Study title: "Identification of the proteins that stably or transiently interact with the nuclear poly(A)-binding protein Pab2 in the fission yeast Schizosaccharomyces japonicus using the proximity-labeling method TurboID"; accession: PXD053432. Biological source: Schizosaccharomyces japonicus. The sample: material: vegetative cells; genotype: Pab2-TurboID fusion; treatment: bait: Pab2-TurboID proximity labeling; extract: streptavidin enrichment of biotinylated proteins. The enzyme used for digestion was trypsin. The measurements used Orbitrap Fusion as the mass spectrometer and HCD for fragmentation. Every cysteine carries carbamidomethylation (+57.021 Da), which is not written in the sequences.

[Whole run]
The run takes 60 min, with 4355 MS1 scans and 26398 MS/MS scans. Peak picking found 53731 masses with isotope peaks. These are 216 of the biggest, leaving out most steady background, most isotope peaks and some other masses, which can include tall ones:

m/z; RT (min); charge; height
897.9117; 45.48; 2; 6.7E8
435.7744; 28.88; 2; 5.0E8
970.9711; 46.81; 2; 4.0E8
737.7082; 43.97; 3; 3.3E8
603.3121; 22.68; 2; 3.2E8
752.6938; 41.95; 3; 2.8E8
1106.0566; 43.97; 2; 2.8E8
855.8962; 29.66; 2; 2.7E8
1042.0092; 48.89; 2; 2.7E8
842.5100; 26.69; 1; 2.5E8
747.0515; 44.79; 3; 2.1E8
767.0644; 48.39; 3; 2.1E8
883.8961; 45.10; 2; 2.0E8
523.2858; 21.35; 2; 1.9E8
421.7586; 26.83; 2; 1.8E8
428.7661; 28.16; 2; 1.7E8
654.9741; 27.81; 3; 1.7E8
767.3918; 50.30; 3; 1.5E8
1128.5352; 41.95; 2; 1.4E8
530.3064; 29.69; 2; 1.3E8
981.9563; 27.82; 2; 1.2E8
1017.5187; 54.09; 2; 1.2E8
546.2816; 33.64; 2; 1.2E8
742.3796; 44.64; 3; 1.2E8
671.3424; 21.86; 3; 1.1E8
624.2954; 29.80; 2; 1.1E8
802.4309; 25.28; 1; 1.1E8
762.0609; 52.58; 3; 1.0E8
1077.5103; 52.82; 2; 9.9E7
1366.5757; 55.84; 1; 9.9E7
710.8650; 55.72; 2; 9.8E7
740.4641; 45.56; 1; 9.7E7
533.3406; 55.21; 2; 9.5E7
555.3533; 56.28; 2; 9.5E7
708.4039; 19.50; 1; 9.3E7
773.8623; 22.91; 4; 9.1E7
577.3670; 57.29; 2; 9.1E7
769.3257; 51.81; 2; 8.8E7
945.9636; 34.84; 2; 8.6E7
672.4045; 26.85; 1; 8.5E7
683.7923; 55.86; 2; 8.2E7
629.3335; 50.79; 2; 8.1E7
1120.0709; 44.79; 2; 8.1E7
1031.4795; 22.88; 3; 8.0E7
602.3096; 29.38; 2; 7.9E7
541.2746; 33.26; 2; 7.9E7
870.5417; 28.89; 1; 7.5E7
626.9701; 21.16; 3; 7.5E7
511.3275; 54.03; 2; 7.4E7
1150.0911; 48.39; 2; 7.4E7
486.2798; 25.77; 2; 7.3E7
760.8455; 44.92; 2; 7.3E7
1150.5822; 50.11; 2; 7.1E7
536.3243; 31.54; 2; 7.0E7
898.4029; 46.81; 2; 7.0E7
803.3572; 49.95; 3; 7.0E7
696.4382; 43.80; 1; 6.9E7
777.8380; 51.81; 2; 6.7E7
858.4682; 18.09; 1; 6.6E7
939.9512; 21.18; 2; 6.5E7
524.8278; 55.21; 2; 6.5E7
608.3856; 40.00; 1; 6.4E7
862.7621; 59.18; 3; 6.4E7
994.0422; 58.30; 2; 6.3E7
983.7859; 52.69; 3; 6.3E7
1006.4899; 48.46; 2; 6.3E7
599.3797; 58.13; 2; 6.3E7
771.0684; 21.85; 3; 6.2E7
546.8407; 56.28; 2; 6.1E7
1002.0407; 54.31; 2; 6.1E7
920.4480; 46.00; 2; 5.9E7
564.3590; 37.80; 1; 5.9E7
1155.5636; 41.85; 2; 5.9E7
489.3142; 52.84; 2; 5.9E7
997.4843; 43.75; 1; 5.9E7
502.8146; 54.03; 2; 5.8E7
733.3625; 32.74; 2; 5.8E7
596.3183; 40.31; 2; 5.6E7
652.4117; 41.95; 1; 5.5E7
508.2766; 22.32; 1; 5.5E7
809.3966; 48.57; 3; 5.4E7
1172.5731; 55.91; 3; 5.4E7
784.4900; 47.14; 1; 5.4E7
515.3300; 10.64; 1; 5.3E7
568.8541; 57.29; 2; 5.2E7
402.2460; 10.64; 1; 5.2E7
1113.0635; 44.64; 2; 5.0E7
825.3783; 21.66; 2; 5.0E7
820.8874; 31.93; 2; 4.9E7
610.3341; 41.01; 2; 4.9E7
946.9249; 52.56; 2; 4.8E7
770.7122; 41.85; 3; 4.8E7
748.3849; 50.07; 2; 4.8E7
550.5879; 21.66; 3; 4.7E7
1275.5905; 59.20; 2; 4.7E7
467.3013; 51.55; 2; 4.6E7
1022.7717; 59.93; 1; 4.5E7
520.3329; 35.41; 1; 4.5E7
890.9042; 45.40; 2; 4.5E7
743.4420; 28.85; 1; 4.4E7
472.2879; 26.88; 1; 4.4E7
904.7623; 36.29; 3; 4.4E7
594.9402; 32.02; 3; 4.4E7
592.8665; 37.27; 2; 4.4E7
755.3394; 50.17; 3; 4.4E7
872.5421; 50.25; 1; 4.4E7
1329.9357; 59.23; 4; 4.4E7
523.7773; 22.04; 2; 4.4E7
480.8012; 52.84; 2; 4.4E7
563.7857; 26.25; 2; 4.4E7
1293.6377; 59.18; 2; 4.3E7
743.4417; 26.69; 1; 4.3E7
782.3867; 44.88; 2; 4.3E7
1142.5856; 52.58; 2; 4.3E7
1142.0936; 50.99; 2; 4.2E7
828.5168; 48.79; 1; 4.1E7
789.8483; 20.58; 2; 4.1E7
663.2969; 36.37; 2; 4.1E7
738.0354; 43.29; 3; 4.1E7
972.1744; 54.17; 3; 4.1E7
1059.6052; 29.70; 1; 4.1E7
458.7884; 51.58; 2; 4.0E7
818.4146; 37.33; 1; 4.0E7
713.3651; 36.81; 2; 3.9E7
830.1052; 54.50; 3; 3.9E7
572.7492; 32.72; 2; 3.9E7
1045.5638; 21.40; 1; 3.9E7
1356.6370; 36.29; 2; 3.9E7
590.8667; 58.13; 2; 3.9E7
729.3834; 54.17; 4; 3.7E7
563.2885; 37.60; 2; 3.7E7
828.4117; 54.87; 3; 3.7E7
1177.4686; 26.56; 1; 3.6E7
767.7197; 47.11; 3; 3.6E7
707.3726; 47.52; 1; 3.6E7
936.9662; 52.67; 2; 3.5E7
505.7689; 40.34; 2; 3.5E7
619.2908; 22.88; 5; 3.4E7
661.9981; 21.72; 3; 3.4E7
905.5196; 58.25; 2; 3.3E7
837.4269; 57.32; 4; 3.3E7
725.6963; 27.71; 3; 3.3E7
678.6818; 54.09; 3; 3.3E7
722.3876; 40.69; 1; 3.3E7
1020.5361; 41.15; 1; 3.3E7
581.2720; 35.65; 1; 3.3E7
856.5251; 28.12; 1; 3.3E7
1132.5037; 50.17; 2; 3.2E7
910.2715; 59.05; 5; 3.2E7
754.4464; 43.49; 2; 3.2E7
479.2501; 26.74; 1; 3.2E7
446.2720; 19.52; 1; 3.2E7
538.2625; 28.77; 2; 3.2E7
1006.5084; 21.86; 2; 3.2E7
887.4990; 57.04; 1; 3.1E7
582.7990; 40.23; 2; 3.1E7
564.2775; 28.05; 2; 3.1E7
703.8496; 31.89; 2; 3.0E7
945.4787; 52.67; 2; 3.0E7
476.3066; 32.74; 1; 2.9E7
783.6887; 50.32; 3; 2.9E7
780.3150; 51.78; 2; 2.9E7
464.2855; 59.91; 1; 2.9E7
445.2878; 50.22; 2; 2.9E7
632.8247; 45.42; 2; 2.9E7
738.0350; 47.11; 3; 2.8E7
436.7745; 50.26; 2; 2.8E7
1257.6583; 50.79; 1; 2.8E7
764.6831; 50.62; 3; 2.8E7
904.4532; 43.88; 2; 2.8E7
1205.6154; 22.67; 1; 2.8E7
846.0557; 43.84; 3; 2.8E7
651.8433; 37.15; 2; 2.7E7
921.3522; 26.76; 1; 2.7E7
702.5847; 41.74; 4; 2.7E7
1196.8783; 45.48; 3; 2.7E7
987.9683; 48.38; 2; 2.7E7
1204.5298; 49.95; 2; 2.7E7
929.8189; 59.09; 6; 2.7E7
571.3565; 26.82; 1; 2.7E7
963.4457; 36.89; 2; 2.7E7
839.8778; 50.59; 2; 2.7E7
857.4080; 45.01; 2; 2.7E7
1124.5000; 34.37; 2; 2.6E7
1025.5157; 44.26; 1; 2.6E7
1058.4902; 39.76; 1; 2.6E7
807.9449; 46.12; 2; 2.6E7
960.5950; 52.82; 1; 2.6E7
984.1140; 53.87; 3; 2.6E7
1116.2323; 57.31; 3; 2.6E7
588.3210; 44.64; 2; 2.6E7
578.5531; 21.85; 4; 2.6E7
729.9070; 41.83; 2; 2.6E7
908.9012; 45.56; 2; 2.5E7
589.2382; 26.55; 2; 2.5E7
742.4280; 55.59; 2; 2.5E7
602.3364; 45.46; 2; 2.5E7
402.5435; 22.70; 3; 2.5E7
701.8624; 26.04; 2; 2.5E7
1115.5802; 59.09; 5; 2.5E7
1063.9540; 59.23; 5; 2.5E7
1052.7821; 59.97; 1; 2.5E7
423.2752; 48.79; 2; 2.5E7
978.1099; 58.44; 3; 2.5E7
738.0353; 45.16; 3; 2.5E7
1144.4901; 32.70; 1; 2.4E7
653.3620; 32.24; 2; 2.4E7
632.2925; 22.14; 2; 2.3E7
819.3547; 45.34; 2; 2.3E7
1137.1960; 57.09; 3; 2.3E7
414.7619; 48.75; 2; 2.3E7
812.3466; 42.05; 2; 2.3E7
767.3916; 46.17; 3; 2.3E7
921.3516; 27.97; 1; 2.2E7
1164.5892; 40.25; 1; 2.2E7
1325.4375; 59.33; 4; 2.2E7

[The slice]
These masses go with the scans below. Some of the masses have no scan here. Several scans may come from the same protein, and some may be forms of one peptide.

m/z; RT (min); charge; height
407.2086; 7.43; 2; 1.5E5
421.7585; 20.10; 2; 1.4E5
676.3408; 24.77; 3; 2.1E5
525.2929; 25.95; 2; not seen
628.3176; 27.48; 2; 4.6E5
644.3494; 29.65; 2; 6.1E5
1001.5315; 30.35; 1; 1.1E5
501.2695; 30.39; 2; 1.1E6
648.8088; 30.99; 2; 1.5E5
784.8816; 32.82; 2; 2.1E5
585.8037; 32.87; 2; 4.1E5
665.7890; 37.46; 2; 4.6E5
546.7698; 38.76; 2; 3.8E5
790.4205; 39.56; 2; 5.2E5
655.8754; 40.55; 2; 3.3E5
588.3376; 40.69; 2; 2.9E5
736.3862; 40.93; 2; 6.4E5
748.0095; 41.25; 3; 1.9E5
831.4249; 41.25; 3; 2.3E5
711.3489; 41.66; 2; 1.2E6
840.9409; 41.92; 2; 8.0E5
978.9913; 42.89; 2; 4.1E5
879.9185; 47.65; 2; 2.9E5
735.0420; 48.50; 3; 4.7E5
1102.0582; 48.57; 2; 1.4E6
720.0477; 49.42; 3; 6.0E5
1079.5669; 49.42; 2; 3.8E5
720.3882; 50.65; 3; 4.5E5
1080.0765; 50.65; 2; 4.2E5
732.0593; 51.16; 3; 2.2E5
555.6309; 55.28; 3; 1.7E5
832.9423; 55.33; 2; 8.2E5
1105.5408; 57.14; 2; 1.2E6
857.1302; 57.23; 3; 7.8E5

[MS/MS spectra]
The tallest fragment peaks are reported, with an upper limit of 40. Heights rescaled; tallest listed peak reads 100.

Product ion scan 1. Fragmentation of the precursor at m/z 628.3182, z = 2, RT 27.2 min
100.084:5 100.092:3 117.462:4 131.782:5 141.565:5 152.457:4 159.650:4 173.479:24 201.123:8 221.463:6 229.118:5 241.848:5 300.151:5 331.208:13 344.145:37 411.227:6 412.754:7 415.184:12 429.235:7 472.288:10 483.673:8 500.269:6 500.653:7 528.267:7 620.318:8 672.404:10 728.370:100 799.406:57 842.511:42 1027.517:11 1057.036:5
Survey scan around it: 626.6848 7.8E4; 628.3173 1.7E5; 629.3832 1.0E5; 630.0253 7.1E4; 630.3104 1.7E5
Peptide candidates:
- LDDIAPNADGVR, 0.90
From: DUF3210 family protein (aim21, B6K644)
Marked peaks: 331.208 y3 | 728.370 y7 | 799.406 y8 | 1027.517 y10 | 229.118 b2 | 344.145 b3 | 528.267 b5 | 201.123 a2 | 500.269 a5 | 415.184 internal DDIA

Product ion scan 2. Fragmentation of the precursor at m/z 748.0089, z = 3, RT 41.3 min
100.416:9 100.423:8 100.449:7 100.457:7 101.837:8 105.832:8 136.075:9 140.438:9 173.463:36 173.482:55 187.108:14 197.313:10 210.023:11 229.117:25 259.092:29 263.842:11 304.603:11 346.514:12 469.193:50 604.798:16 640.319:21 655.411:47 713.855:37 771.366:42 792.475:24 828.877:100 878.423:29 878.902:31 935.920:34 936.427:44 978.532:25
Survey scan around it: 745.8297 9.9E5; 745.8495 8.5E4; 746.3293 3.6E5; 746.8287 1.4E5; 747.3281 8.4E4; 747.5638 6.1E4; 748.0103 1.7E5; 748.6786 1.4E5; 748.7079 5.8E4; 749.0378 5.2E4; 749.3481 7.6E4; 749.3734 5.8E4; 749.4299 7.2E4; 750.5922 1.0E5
Peptide candidates:
- EEIDVDDFADDDAHPVVAAAK, 0.99
From: DUF1682 family protein (SJAG_03930, B6K5F5)
Marked peaks: 655.411 y7 | 792.475 y8 | 978.532 y10 | 604.798 y12^2+ | 640.319 y13^2+ | 713.855 y14^2+ | 771.366 y15^2+ | 828.877 y16^2+ | 878.423 y17^2+ | 935.920 y18^2+ | 259.092 b2 | 469.193 b4-18 | 229.117 internal ID | 936.427 y18^2+ 13C

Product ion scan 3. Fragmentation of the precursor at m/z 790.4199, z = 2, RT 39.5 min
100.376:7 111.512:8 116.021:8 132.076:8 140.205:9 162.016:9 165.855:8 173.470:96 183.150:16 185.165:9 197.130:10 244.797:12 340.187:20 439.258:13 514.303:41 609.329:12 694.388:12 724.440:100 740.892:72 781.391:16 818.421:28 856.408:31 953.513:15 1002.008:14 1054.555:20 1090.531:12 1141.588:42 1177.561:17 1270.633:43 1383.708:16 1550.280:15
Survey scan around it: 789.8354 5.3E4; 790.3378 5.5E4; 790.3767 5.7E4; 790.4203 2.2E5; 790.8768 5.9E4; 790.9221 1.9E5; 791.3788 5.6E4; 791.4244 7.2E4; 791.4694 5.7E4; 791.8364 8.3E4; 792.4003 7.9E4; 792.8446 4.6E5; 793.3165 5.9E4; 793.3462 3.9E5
Peptide candidates:
- VPIESTNDPLPLER, 0.99
From: DUF3210 family protein (aim21, B6K644)
Marked peaks: 514.303 y4 | 724.440 y6 | 953.513 y8 | 1054.555 y9 | 1141.588 y10 | 1270.633 y11 | 1383.708 y12 | 740.892 y13^2+ | 197.130 b2 | 439.258 b4 | 856.408 b8 | 609.329 b6-18 | 340.187 internal PIE

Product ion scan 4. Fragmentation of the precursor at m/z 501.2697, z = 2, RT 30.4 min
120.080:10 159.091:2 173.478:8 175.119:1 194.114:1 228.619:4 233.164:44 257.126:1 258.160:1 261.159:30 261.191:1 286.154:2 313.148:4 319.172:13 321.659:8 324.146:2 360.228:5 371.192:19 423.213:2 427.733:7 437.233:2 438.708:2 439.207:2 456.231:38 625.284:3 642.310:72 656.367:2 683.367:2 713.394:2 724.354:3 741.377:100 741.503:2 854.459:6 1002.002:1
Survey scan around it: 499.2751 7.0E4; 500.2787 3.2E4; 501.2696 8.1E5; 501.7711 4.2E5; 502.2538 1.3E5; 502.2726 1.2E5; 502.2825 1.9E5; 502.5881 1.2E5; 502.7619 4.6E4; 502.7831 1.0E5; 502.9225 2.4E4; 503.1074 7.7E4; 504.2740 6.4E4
Peptide candidates:
- FIVWHGSR, 0.99
From: 60S ribosomal protein L9 (rpl9a, B6JW59)
Marked peaks: 175.119 y1 | 319.172 y3 | 456.231 y4 | 228.619 y4^2+ | 642.310 y5 | 321.659 y5^2+ | 741.377 y6 | 371.192 y6^2+ | 854.459 y7 | 427.733 y7^2+ | 261.159 b2 | 360.228 b3 | 683.367 b5 | 439.207 y4-17 | 625.284 y5-17 | 313.148 y5-17^2+ | 724.354 y6-17 | 233.164 a2 | 258.160 internal VW-28 | 286.154 internal VW | 324.146 internal WH | 423.213 internal VWH | 120.080 imm F | 159.091 imm W

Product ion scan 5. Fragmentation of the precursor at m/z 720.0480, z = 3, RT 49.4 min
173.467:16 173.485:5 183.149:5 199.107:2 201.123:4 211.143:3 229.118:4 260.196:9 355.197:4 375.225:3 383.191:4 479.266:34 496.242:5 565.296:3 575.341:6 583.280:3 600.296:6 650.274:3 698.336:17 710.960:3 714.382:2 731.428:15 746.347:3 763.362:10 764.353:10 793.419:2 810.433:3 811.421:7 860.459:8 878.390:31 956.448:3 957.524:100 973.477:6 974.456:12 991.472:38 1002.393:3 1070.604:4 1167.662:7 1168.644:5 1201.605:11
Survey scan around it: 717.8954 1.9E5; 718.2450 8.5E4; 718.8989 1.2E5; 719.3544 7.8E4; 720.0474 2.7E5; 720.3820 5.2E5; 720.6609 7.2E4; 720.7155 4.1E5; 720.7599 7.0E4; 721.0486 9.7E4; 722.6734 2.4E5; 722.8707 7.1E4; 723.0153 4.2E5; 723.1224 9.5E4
Peptide candidates:
- DIYKDENLPIPEGVTVDIK, 0.99
From: a variant or close relative of 60S ribosomal protein L9 (rpl9a, B6JW59)
Marked peaks: 260.196 y2 | 375.225 y3 | 575.341 y5 | 731.428 y7 | 957.524 y9 | 479.266 y9^2+ | 1070.604 y10 | 1167.662 y11 | 229.118 b2 | 764.353 b6 | 878.390 b7 | 991.472 b8 | 496.242 b8^2+ | 1201.605 b10 | 811.421 y15-17^2+ | 974.456 b8-17 | 201.123 a2 | 183.149 internal LP-28 | 211.143 internal LP | 383.191 internal PEGV

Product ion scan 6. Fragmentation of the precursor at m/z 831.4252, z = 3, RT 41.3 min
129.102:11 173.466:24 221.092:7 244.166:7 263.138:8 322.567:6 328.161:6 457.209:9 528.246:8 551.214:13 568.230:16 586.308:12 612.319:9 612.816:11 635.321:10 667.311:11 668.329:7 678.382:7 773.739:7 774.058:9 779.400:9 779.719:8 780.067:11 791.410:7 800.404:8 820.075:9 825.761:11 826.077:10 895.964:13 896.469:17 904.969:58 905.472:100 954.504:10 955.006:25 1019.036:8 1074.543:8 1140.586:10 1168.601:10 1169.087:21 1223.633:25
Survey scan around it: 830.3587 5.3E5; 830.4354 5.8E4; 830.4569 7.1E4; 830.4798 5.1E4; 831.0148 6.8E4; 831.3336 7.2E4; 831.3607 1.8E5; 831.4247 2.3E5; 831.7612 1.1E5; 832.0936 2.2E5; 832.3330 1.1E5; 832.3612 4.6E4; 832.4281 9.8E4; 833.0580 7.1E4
Peptide candidates:
- GVGNEQVPIHHTPSFVDLYASPK, 0.90
From: DUF3210 family protein (aim21, B6K644)
Marked peaks: 244.166 y2 | 678.382 y6 | 1223.633 y11 | 612.319 y11^2+ | 904.969 y16^2+ | 954.504 y17^2+ | 779.400 y21^3+ | 328.161 b4 | 457.209 b5 | 635.321 b12^2+ | 895.964 y16-18^2+ | 1074.543 y19-17^2+ | 667.311 b7-17 | 129.102 a2 | 586.308 internal PIHHT | 612.816 y11^2+ 13C | 896.469 y16-18^2+ 13C | 905.472 y16^2+ 13C

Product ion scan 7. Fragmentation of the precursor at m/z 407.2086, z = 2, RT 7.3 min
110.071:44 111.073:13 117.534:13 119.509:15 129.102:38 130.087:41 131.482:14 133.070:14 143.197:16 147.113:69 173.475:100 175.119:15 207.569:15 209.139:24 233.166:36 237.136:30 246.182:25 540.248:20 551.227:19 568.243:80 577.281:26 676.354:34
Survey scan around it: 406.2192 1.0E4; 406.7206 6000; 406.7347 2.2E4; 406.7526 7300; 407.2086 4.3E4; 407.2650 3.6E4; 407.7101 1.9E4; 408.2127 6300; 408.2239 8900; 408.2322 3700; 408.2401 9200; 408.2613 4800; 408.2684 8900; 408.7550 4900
Peptide candidates:
- HVDSEVK, 0.75
From: 60S ribosomal protein L9 (rpl9a, B6JW59), if the peptide is right
Marked peaks: 147.113 y1 | 246.182 y2 | 577.281 y5 | 676.354 y6 | 237.136 b2 | 568.243 b5 | 129.102 y1-18 | 130.087 y1-17 | 209.139 a2 | 110.071 imm H

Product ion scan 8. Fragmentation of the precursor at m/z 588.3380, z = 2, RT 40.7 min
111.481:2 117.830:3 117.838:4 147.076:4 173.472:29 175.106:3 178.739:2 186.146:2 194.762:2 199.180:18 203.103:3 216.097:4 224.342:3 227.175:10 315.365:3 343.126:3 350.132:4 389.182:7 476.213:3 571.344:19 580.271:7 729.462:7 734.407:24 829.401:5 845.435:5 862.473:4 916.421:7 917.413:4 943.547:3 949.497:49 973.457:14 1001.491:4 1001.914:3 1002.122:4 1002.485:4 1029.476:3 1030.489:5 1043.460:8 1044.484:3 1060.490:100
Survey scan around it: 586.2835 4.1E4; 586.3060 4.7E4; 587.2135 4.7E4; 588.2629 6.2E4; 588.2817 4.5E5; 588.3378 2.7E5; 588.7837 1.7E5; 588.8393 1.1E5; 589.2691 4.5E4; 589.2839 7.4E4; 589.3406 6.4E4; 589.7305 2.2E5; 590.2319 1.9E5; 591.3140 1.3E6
Peptide candidates:
- LLSQYPDVLK, 0.80
From: arginine--tRNA ligase (msr1, B6JW82), if the peptide is right
Marked peaks: 571.344 y5 | 734.407 y6 | 862.473 y7 | 949.497 y8 | 227.175 b2 | 845.435 y7-17 | 199.180 a2 | 389.182 internal QYP | 476.213 internal SQYP

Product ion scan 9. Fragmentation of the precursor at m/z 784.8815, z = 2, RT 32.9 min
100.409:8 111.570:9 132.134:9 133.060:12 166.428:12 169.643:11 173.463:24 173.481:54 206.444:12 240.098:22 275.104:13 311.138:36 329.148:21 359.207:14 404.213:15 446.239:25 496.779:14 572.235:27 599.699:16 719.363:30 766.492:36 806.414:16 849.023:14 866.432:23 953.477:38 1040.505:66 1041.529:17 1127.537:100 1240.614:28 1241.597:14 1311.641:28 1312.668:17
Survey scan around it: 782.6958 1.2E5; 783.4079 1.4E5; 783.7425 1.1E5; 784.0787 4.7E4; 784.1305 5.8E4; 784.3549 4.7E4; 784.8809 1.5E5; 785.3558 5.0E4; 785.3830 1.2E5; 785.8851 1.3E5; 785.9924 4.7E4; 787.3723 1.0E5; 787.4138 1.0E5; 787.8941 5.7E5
Peptide candidates:
- EQALSSSFSSVSPSR, 0.99
From: BTB/POZ domain-containing protein Btb1 (btb1, B6K5R0)
Marked peaks: 359.207 y3 | 446.239 y4 | 719.363 y7 | 866.432 y8 | 953.477 y9 | 1040.505 y10 | 1127.537 y11 | 1240.614 y12 | 1311.641 y13 | 329.148 b3 | 240.098 b2-18 | 311.138 b3-18

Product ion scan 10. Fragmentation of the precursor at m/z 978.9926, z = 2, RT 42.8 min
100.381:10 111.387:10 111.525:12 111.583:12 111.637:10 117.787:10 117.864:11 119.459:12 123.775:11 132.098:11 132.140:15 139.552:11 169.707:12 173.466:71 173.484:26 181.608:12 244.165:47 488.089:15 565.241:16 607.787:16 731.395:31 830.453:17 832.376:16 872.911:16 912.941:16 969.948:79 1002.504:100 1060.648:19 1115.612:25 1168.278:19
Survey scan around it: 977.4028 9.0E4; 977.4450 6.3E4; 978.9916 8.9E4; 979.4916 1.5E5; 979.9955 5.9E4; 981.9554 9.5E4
Peptide candidates:
- VLAGEEDQLGDVSTLADPK, 0.90
From: Acetyl-coenzyme A synthetase (acs1, B6K121)
Marked peaks: 244.165 y2 | 731.395 y7 | 830.453 y8 | 1002.504 y10 | 1115.612 y11 | 872.911 y17^2+

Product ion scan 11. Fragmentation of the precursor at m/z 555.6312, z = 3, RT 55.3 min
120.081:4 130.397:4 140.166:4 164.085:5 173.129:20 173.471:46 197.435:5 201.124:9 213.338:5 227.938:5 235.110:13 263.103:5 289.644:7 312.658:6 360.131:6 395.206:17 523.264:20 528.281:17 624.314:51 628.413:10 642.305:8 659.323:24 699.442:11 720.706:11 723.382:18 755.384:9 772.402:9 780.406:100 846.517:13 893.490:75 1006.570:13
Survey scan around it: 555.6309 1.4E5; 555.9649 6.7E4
Peptide candidates:
- SIVNNMIIGVTQGYR, 0.99
From: 60S ribosomal protein L9 (rpl9a, B6JW59)
Marked peaks: 395.206 y3 | 523.264 y4 | 624.314 y5 | 312.658 y5^2+ | 723.382 y6 | 780.406 y7 | 893.490 y8 | 1006.570 y9 | 201.124 b2 | 528.281 b5 | 659.323 b6 | 772.402 b7 | 755.384 b7-17 | 173.129 a2

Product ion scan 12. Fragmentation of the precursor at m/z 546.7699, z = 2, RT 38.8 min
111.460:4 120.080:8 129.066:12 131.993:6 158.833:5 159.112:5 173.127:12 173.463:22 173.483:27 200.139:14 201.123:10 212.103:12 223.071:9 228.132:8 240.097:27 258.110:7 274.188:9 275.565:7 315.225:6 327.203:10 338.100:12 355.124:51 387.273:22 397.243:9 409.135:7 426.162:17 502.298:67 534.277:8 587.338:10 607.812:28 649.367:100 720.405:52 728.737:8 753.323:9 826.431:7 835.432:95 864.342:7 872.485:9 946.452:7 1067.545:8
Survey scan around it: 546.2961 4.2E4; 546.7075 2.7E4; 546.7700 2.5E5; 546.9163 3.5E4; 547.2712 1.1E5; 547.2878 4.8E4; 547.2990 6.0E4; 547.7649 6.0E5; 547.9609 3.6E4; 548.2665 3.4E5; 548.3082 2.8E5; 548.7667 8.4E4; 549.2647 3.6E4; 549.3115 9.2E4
Peptide candidates:
- EQDAFDLVR, 0.99
From: arginine--tRNA ligase (msr1, B6JW82)
Marked peaks: 274.188 y2 | 387.273 y3 | 502.298 y4 | 649.367 y5 | 720.405 y6 | 835.432 y7 | 258.110 b2 | 240.097 b2-18 | 355.124 b3-18 | 426.162 b4-18 | 120.080 imm F

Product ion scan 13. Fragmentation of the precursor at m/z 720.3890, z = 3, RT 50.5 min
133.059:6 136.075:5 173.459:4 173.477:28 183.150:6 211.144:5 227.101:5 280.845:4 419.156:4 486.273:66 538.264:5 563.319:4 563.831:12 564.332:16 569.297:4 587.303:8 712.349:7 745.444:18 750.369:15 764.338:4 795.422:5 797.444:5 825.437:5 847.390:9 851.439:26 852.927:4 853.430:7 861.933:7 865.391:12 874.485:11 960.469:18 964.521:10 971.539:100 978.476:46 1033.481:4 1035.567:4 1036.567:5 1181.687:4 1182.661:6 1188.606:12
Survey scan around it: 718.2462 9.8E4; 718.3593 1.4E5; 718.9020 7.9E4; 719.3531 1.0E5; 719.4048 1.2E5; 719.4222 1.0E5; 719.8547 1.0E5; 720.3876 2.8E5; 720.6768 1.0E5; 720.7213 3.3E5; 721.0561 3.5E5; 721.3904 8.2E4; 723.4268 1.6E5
Peptide candidates:
- DIYKDETLPIPEGVTVEIK, 0.90
From: 60S ribosomal protein L9 (rpl9a, B6JW59)
Marked peaks: 745.444 y7 | 874.485 y8 | 971.539 y9 | 486.273 y9^2+ | 764.338 b6 | 865.391 b7 | 978.476 b8 | 538.264 b9^2+ | 1188.606 b10 | 960.469 b8-18 | 183.150 internal LP-28 | 211.144 internal LP | 227.101 internal PE | 136.075 imm Y

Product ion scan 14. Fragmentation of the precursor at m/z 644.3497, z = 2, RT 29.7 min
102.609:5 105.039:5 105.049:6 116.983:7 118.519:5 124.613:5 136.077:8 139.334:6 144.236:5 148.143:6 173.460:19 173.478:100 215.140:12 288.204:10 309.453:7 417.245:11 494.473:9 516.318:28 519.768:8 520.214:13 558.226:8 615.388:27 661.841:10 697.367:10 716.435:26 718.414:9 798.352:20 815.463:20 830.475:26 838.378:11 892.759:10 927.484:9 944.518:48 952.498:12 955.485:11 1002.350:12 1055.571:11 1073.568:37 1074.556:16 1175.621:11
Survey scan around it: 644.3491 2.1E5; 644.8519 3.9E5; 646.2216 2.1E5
Peptide candidates:
- LTENNTVVEIR, 0.99
From: 60S ribosomal protein L9 (rpl9a, B6JW59)
Marked peaks: 288.204 y2 | 417.245 y3 | 516.318 y4 | 615.388 y5 | 716.435 y6 | 830.475 y7 | 944.518 y8 | 1073.568 y9 | 215.140 b2 | 927.484 y8-17

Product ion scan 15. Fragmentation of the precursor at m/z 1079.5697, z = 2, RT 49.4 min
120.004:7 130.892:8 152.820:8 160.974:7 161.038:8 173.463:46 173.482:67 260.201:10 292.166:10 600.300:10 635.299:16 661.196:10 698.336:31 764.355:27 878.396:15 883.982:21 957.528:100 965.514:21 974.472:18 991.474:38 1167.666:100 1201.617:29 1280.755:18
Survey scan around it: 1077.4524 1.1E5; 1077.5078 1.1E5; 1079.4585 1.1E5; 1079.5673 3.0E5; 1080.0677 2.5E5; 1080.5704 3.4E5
Same neutral mass as scan 5, in a different charge state and at about the same time. Recurring here: scan 5's b6, b7, b8, b10, y2, y9 and y11.
Peptide candidates:
- DIYKDENLPIPEGVTVDIK, 0.90
From: a variant or close relative of 60S ribosomal protein L9 (rpl9a, B6JW59)
Marked peaks: 260.201 y2 | 957.528 y9 | 1167.666 y11 | 1280.755 y12 | 883.982 y16^2+ | 965.514 y17^2+ | 635.299 b5 | 764.355 b6 | 878.396 b7 | 991.474 b8 | 1201.617 b10 | 292.166 internal YK

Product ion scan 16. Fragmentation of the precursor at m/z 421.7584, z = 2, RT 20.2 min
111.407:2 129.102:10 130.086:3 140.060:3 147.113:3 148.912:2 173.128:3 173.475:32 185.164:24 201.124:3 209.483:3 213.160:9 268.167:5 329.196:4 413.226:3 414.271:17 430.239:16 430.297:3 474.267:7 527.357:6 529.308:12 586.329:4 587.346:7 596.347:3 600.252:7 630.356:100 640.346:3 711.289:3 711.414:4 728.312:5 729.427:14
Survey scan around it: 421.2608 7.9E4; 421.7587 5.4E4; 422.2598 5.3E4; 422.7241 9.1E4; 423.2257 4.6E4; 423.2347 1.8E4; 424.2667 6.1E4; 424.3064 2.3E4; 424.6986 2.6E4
Peptide candidates:
- IVTVTGPR, 0.99
From: 60S ribosomal protein L9 (rpl9a, B6JW59)
Marked peaks: 329.196 y3 | 430.239 y4 | 529.308 y5 | 630.356 y6 | 729.427 y7 | 213.160 b2 | 711.414 y7-18 | 185.164 a2 | 173.128 internal VT-28 | 201.124 internal VT

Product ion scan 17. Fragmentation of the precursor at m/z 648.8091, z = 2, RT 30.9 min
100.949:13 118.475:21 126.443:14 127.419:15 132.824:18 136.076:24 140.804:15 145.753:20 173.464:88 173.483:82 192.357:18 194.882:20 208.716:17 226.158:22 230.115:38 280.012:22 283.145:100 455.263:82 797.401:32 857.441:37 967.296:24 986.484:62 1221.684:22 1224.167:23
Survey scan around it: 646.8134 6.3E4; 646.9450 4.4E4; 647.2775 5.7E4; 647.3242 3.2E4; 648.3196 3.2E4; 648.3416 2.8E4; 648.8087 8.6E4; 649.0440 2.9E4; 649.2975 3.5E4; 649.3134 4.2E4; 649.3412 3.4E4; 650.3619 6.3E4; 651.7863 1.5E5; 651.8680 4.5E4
Peptide candidates:
- FYEDSSLPKPN, 0.90
From: Acetyl-coenzyme A synthetase (acs1, B6K121)
Marked peaks: 230.115 y2 | 455.263 y4 | 857.441 y8 | 986.484 y9 | 283.145 a2 | 136.076 imm Y

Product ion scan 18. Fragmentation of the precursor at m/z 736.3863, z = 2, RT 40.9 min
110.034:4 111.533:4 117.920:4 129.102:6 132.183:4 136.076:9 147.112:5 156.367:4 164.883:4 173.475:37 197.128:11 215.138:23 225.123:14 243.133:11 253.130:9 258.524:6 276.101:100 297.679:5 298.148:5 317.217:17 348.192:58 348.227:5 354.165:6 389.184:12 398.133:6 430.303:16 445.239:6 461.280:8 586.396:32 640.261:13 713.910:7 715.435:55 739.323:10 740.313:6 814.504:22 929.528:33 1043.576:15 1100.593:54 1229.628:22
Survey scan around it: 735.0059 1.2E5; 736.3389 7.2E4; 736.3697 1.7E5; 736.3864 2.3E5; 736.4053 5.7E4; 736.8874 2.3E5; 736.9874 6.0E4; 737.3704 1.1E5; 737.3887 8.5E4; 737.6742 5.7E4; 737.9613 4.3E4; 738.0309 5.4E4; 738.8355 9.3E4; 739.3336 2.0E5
Peptide candidates:
- ELEGNDVEGVLAVK, 0.99
From: Acetyl-coenzyme A synthetase (acs1, B6K121)
Marked peaks: 147.112 y1 | 317.217 y3 | 430.303 y4 | 586.396 y6 | 715.435 y7 | 814.504 y8 | 929.528 y9 | 1043.576 y10 | 1100.593 y11 | 1229.628 y12 | 243.133 b2 | 129.102 y1-18 | 225.123 b2-18 | 354.165 b3-18 | 640.261 b6-18 | 739.323 b7-18 | 740.313 b7-17 | 215.138 a2

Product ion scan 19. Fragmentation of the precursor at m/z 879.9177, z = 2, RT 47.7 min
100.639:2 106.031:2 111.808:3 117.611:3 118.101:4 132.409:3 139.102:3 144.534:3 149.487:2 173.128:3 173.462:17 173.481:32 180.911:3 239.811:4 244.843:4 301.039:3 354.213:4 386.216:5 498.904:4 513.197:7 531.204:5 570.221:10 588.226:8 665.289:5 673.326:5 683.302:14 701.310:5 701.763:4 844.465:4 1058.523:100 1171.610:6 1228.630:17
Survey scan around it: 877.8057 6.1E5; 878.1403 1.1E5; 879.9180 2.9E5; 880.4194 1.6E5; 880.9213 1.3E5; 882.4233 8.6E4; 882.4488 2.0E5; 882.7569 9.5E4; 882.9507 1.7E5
Peptide candidates:
- DGEGTAGLPFDVVDNPR, 0.90
From: DUF3210 family protein (aim21, B6K644)
Marked peaks: 386.216 y3 | 1058.523 y9 | 1171.610 y10 | 1228.630 y11 | 531.204 b6 | 588.226 b7 | 701.310 b8 | 513.197 b6-18 | 570.221 b7-18 | 683.302 b8-18

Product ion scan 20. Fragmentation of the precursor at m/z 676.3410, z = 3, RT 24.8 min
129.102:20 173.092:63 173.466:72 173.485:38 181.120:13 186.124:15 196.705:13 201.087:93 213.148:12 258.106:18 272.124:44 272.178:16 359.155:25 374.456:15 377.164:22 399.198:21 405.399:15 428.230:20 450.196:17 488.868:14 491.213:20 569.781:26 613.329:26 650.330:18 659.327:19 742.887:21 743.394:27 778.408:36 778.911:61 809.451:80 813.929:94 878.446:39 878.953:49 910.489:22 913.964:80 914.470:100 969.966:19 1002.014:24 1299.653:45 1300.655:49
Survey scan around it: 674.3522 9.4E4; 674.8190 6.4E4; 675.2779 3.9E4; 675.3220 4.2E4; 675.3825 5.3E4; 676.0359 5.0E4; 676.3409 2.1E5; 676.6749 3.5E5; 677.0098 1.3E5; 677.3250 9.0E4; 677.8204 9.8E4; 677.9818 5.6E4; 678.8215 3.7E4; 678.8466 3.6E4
Peptide candidates:
- AEAEAAGKPYETPVTLHDK, 0.99
From: arginine--tRNA ligase (msr1, B6JW82)
Marked peaks: 399.198 y3 | 613.329 y5 | 809.451 y7 | 910.489 y8 | 1299.653 y11 | 650.330 y11^2+ | 742.887 y13^2+ | 778.408 y14^2+ | 813.929 y15^2+ | 878.446 y16^2+ | 913.964 y17^2+ | 201.087 b2 | 272.124 b3 | 129.102 y1-18 | 969.966 y18-17^2+ | 173.092 a2 | 186.124 internal GK | 491.213 internal PYET | 743.394 y13^2+ 13C | 778.911 y14^2+ 13C | 878.953 y16^2+ 13C | 914.470 y17^2+ 13C | 1300.655 y11 13C

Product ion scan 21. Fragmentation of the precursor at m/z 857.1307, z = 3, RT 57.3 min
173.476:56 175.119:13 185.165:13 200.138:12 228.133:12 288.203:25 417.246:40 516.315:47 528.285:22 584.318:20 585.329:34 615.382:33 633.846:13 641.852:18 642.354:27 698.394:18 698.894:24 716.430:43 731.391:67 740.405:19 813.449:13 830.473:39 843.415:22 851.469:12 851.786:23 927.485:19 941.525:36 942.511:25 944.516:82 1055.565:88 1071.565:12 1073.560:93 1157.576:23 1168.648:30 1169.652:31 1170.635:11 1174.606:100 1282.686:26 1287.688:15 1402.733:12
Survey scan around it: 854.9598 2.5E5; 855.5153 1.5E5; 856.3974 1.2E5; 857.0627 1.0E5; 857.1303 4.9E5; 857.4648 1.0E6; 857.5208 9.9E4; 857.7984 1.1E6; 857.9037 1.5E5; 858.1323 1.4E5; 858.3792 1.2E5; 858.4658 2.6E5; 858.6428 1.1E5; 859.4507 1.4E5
Compared with scan 14, the neutral mass is about 1281.69 Da heavier. The peaks in common include scan 14's y2, y3, y4, y5, y6, y7, y8 and y9.
Peptide candidates:
- LVYAHFPININLTENNTVVEIR, 0.99
From: 60S ribosomal protein L9 (rpl9a, B6JW59)
Marked peaks: 175.119 y1 | 288.203 y2 | 417.246 y3 | 516.315 y4 | 615.382 y5 | 716.430 y6 | 830.473 y7 | 944.516 y8 | 1073.560 y9 | 1174.606 y10 | 1287.688 y11 | 584.318 b5 | 731.391 b6 | 941.525 b8 | 1055.565 b9 | 528.285 b9^2+ | 1168.648 b10 | 1282.686 b11 | 641.852 b11^2+ | 698.394 b12^2+ | 927.485 b16^2+ | 1157.576 y10-17 | 740.405 b13-17^2+ | 185.165 a2 | 200.138 internal IN-28 | 228.133 internal IN | 642.354 b11^2+ 13C | 698.894 b12^2+ 13C | 1169.652 b10 13C

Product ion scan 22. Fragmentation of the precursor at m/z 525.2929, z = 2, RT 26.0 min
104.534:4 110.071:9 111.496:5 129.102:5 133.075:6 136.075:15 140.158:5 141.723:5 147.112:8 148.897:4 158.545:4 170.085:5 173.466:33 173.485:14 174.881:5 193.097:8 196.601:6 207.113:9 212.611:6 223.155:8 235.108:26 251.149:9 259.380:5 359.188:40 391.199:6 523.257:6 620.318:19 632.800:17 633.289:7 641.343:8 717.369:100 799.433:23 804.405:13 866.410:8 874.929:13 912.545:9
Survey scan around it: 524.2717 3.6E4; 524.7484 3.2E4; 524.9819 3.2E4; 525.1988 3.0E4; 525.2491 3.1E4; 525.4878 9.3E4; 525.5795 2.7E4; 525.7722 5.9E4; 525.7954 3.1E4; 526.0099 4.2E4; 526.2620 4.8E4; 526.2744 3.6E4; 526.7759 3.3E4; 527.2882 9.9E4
Peptide candidates:
- HLYQVYVK, 0.60
From: arginine--tRNA ligase (msr1, B6JW82), if the peptide is right
Marked peaks: 147.112 y1 | 799.433 y6 | 251.149 b2 | 641.343 b5 | 804.405 b6 | 129.102 y1-18 | 223.155 a2 | 110.071 imm H | 136.075 imm Y

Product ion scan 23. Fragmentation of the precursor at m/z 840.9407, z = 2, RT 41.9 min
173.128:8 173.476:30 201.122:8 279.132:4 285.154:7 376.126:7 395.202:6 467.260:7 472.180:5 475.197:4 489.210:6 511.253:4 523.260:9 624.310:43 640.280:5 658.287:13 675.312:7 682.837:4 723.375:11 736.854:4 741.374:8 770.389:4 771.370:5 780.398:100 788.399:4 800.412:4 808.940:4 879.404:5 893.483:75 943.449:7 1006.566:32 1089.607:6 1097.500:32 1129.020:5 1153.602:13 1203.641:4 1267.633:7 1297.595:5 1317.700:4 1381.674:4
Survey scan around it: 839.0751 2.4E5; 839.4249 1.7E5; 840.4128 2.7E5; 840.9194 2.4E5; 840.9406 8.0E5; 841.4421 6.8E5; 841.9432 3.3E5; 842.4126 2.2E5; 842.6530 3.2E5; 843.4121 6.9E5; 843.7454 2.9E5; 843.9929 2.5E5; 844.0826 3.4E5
Against scan 11, the neutral mass is about 16.00 Da heavier. The peaks in common include that scan's b2, y3, y4, y5, y6, y7, y8 and y9. Shifted by that mass: scan 11's b6 to 675.312, b7 to 788.399.
Peptide candidates:
- SIVNNM[Oxidation]IIGVTQGYR, 0.99
From: 60S ribosomal protein L9 (rpl9a, B6JW59)
Marked peaks: 395.202 y3 | 523.260 y4 | 624.310 y5 | 723.375 y6 | 780.398 y7 | 893.483 y8 | 1006.566 y9 | 1153.602 y10 | 1267.633 y11 | 1381.674 y12 | 201.122 b2 | 675.312 b6 | 788.399 b7 | 1089.607 y10-64 | 1203.641 y11-64 | 682.837 y12-17^2+ | 511.253 b5-17 | 658.287 b6-17 | 770.389 b7-18 | 771.370 b7-17 | 173.128 a2 | 808.940 parent-64^2+ | 376.126 internal NNM[Oxidation] | 475.197 internal VNNM[Oxidation] | 489.210 internal NNM[Oxidation]I

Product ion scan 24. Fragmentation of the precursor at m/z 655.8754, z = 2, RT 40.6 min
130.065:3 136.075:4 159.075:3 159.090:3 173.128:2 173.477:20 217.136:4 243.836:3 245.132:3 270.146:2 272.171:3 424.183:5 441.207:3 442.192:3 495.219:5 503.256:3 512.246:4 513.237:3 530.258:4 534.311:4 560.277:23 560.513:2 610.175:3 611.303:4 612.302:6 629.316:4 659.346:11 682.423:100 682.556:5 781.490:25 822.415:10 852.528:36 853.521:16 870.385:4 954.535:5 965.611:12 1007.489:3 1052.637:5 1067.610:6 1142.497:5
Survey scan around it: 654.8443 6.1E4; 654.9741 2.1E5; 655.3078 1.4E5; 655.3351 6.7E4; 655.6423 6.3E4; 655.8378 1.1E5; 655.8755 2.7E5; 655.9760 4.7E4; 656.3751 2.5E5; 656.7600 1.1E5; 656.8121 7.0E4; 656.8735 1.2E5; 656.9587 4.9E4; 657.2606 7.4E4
Peptide candidates:
- GNSSLAVPVTIPR, 0.99
From: DUF3210 family protein (aim21, B6K644)
Marked peaks: 272.171 y2 | 682.423 y6 | 781.490 y7 | 852.528 y8 | 965.611 y9 | 1052.637 y10 | 530.258 b6 | 441.207 b5-18 | 442.192 b5-17 | 512.246 b6-18 | 612.302 b7-17
Another precursor seems to contribute: NAHSATTWSGQYVGGAEAR, charge 3, m/z 654.97; its peaks: 503.256 y5 | 560.277 y6 | 659.346 y7 | 1007.489 y10

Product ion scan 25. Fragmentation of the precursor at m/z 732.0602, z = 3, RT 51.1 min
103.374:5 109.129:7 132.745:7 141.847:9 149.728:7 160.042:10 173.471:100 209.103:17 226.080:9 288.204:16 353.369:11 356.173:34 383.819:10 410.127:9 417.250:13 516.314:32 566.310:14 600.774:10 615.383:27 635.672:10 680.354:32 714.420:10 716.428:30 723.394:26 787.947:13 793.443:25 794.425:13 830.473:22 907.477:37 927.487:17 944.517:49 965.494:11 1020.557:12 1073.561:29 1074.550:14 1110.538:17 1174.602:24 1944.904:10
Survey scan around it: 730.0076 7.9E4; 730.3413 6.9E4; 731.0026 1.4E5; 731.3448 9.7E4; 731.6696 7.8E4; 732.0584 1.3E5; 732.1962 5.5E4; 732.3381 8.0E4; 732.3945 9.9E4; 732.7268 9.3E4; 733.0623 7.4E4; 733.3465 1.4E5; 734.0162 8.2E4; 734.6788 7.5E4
Relative to scan 21, the neutral mass is about 375.21 Da lighter. Shared peaks include scan 21's y3, y4, y5, y6, y7, y8, y9 and y10. Shifted by that mass: scan 21's b5 to 209.103 (b2 here), b6 to 356.173 (b3 here), b8 to 566.310 (b5 here), b9 to 680.354 (b6 here), b10 to 793.443 (b7 here).
Peptide candidates:
- AHFPININLTENNTVVEIR, 0.99
From: 60S ribosomal protein L9 (rpl9a, B6JW59)
Marked peaks: 288.204 y2 | 417.250 y3 | 516.314 y4 | 615.383 y5 | 716.428 y6 | 830.473 y7 | 944.517 y8 | 1073.561 y9 | 1174.602 y10 | 209.103 b2 | 356.173 b3 | 566.310 b5 | 680.354 b6 | 793.443 b7 | 907.477 b8 | 1020.557 b9 | 927.487 y8-17

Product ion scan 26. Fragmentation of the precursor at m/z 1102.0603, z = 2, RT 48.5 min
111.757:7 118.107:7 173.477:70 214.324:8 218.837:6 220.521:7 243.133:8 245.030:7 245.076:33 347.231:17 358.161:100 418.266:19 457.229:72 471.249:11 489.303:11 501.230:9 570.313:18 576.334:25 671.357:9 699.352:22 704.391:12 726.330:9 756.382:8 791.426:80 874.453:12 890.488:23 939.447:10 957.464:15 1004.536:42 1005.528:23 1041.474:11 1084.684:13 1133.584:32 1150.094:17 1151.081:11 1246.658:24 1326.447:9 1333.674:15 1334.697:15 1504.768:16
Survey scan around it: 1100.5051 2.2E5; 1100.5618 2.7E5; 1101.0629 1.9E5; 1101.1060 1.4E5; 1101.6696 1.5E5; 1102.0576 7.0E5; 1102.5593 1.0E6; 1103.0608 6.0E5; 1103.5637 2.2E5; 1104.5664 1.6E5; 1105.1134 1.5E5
Peptide candidates:
- DELVLEGNSLENVSQSAASIK, 0.99
From: 60S ribosomal protein L9 (rpl9a, B6JW59)
Marked peaks: 347.231 y3 | 418.266 y4 | 489.303 y5 | 576.334 y6 | 704.391 y7 | 791.426 y8 | 890.488 y9 | 1004.536 y10 | 1133.584 y11 | 1246.658 y12 | 1333.674 y13 | 1504.768 y15 | 245.076 b2 | 358.161 b3 | 457.229 b4 | 570.313 b5 | 699.352 b6 | 756.382 b7 | 957.464 b9 | 939.447 b9-18 | 671.357 a6 | 243.133 internal EL

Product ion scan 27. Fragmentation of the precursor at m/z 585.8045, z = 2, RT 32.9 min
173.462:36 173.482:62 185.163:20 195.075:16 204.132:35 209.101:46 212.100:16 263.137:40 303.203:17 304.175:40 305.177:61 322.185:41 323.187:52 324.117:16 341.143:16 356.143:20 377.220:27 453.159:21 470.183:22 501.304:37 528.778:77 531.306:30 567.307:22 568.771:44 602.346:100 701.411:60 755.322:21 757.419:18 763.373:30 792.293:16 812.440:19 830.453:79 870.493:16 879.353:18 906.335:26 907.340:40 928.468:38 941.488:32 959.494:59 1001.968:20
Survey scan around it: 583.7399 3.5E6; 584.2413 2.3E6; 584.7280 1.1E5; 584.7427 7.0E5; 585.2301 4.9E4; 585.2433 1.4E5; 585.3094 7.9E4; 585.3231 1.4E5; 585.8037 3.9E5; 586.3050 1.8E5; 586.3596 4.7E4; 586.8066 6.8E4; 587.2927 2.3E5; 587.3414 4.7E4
Peptide candidates:
- NPEEVADIVGK, 0.99
From: arginine--tRNA ligase (msr1, B6JW82)
Marked peaks: 204.132 y2 | 303.203 y3 | 531.306 y5 | 602.346 y6 | 701.411 y7 | 830.453 y8 | 959.494 y9 | 528.778 y10^2+ | 212.100 b2 | 341.143 b3 | 470.183 b4 | 755.322 b7 | 812.440 y8-18 | 941.488 y9-18 | 195.075 b2-17 | 324.117 b3-17 | 453.159 b4-17 | 356.143 internal PEE

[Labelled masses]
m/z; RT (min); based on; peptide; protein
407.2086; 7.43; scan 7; HVDSEVK (uncertain); rpl9a, if the peptide is right
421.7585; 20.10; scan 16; IVTVTGPR; rpl9a
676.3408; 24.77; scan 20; AEAEAAGKPYETPVTLHDK; msr1
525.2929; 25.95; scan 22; HLYQVYVK (uncertain); msr1, if the peptide is right
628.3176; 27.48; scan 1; LDDIAPNADGVR; aim21
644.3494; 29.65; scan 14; LTENNTVVEIR; rpl9a
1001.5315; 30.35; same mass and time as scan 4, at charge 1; FIVWHGSR; rpl9a
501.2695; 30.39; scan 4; FIVWHGSR; rpl9a
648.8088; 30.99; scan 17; FYEDSSLPKPN; acs1
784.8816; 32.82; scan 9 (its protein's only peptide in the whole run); EQALSSSFSSVSPSR; btb1 (rests on one peptide)
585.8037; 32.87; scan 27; NPEEVADIVGK; msr1
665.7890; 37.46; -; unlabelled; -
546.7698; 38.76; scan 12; EQDAFDLVR; msr1
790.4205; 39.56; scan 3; VPIESTNDPLPLER; aim21
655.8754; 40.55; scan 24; GNSSLAVPVTIPR; aim21
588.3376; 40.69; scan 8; LLSQYPDVLK (uncertain); msr1, if the peptide is right
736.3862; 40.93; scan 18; ELEGNDVEGVLAVK; acs1
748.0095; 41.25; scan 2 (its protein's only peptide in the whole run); EEIDVDDFADDDAHPVVAAAK; DUF1682 family protein (B6K5F5) (rests on one peptide)
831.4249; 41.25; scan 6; GVGNEQVPIHHTPSFVDLYASPK; aim21
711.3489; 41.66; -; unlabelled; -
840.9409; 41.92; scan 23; SIVNNM[Oxidation]IIGVTQGYR; rpl9a
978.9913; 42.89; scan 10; VLAGEEDQLGDVSTLADPK; acs1
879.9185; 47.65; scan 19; DGEGTAGLPFDVVDNPR; aim21
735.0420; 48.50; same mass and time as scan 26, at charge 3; DELVLEGNSLENVSQSAASIK; rpl9a
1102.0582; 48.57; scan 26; DELVLEGNSLENVSQSAASIK; rpl9a
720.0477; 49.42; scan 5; DIYKDENLPIPEGVTVDIK; a variant or close relative of rpl9a
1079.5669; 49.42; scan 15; DIYKDENLPIPEGVTVDIK; a variant or close relative of rpl9a
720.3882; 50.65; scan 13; DIYKDETLPIPEGVTVEIK; rpl9a
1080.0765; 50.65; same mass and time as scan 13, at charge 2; DIYKDETLPIPEGVTVEIK; rpl9a
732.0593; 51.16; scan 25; AHFPININLTENNTVVEIR; rpl9a
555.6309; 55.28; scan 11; SIVNNMIIGVTQGYR; rpl9a
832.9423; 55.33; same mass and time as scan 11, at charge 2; SIVNNMIIGVTQGYR; rpl9a
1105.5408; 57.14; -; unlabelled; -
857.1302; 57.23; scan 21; LVYAHFPININLTENNTVVEIR; rpl9a

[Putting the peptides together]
- Scans 1, 3, 6, 19 and 24: 5 peptides of DUF3210 family protein (aim21, B6K644). These scans cover residues 82-104, 119-130, 146-158, 264-277 and 326-342 of its 623 residues.
- Scans 4, 5, 11, 13, 14, 15, 16, 21, 23, 25 and 26: 9 peptides of 60S ribosomal protein L9 (rpl9a, B6JW59) or of its close relatives. Scan 7 may belong here too.
- Scans 10, 17 and 18: 3 peptides of Acetyl-coenzyme A synthetase (acs1, B6K121). These scans cover residues 20-30, 466-479 and 629-647 of its 663 residues.
- Scans 12, 20 and 27: 3 peptides of arginine--tRNA ligase (msr1, B6JW82). These scans cover residues 241-259, 457-467 and 532-540 of its 611 residues. Scans 8 and 22 may belong here too.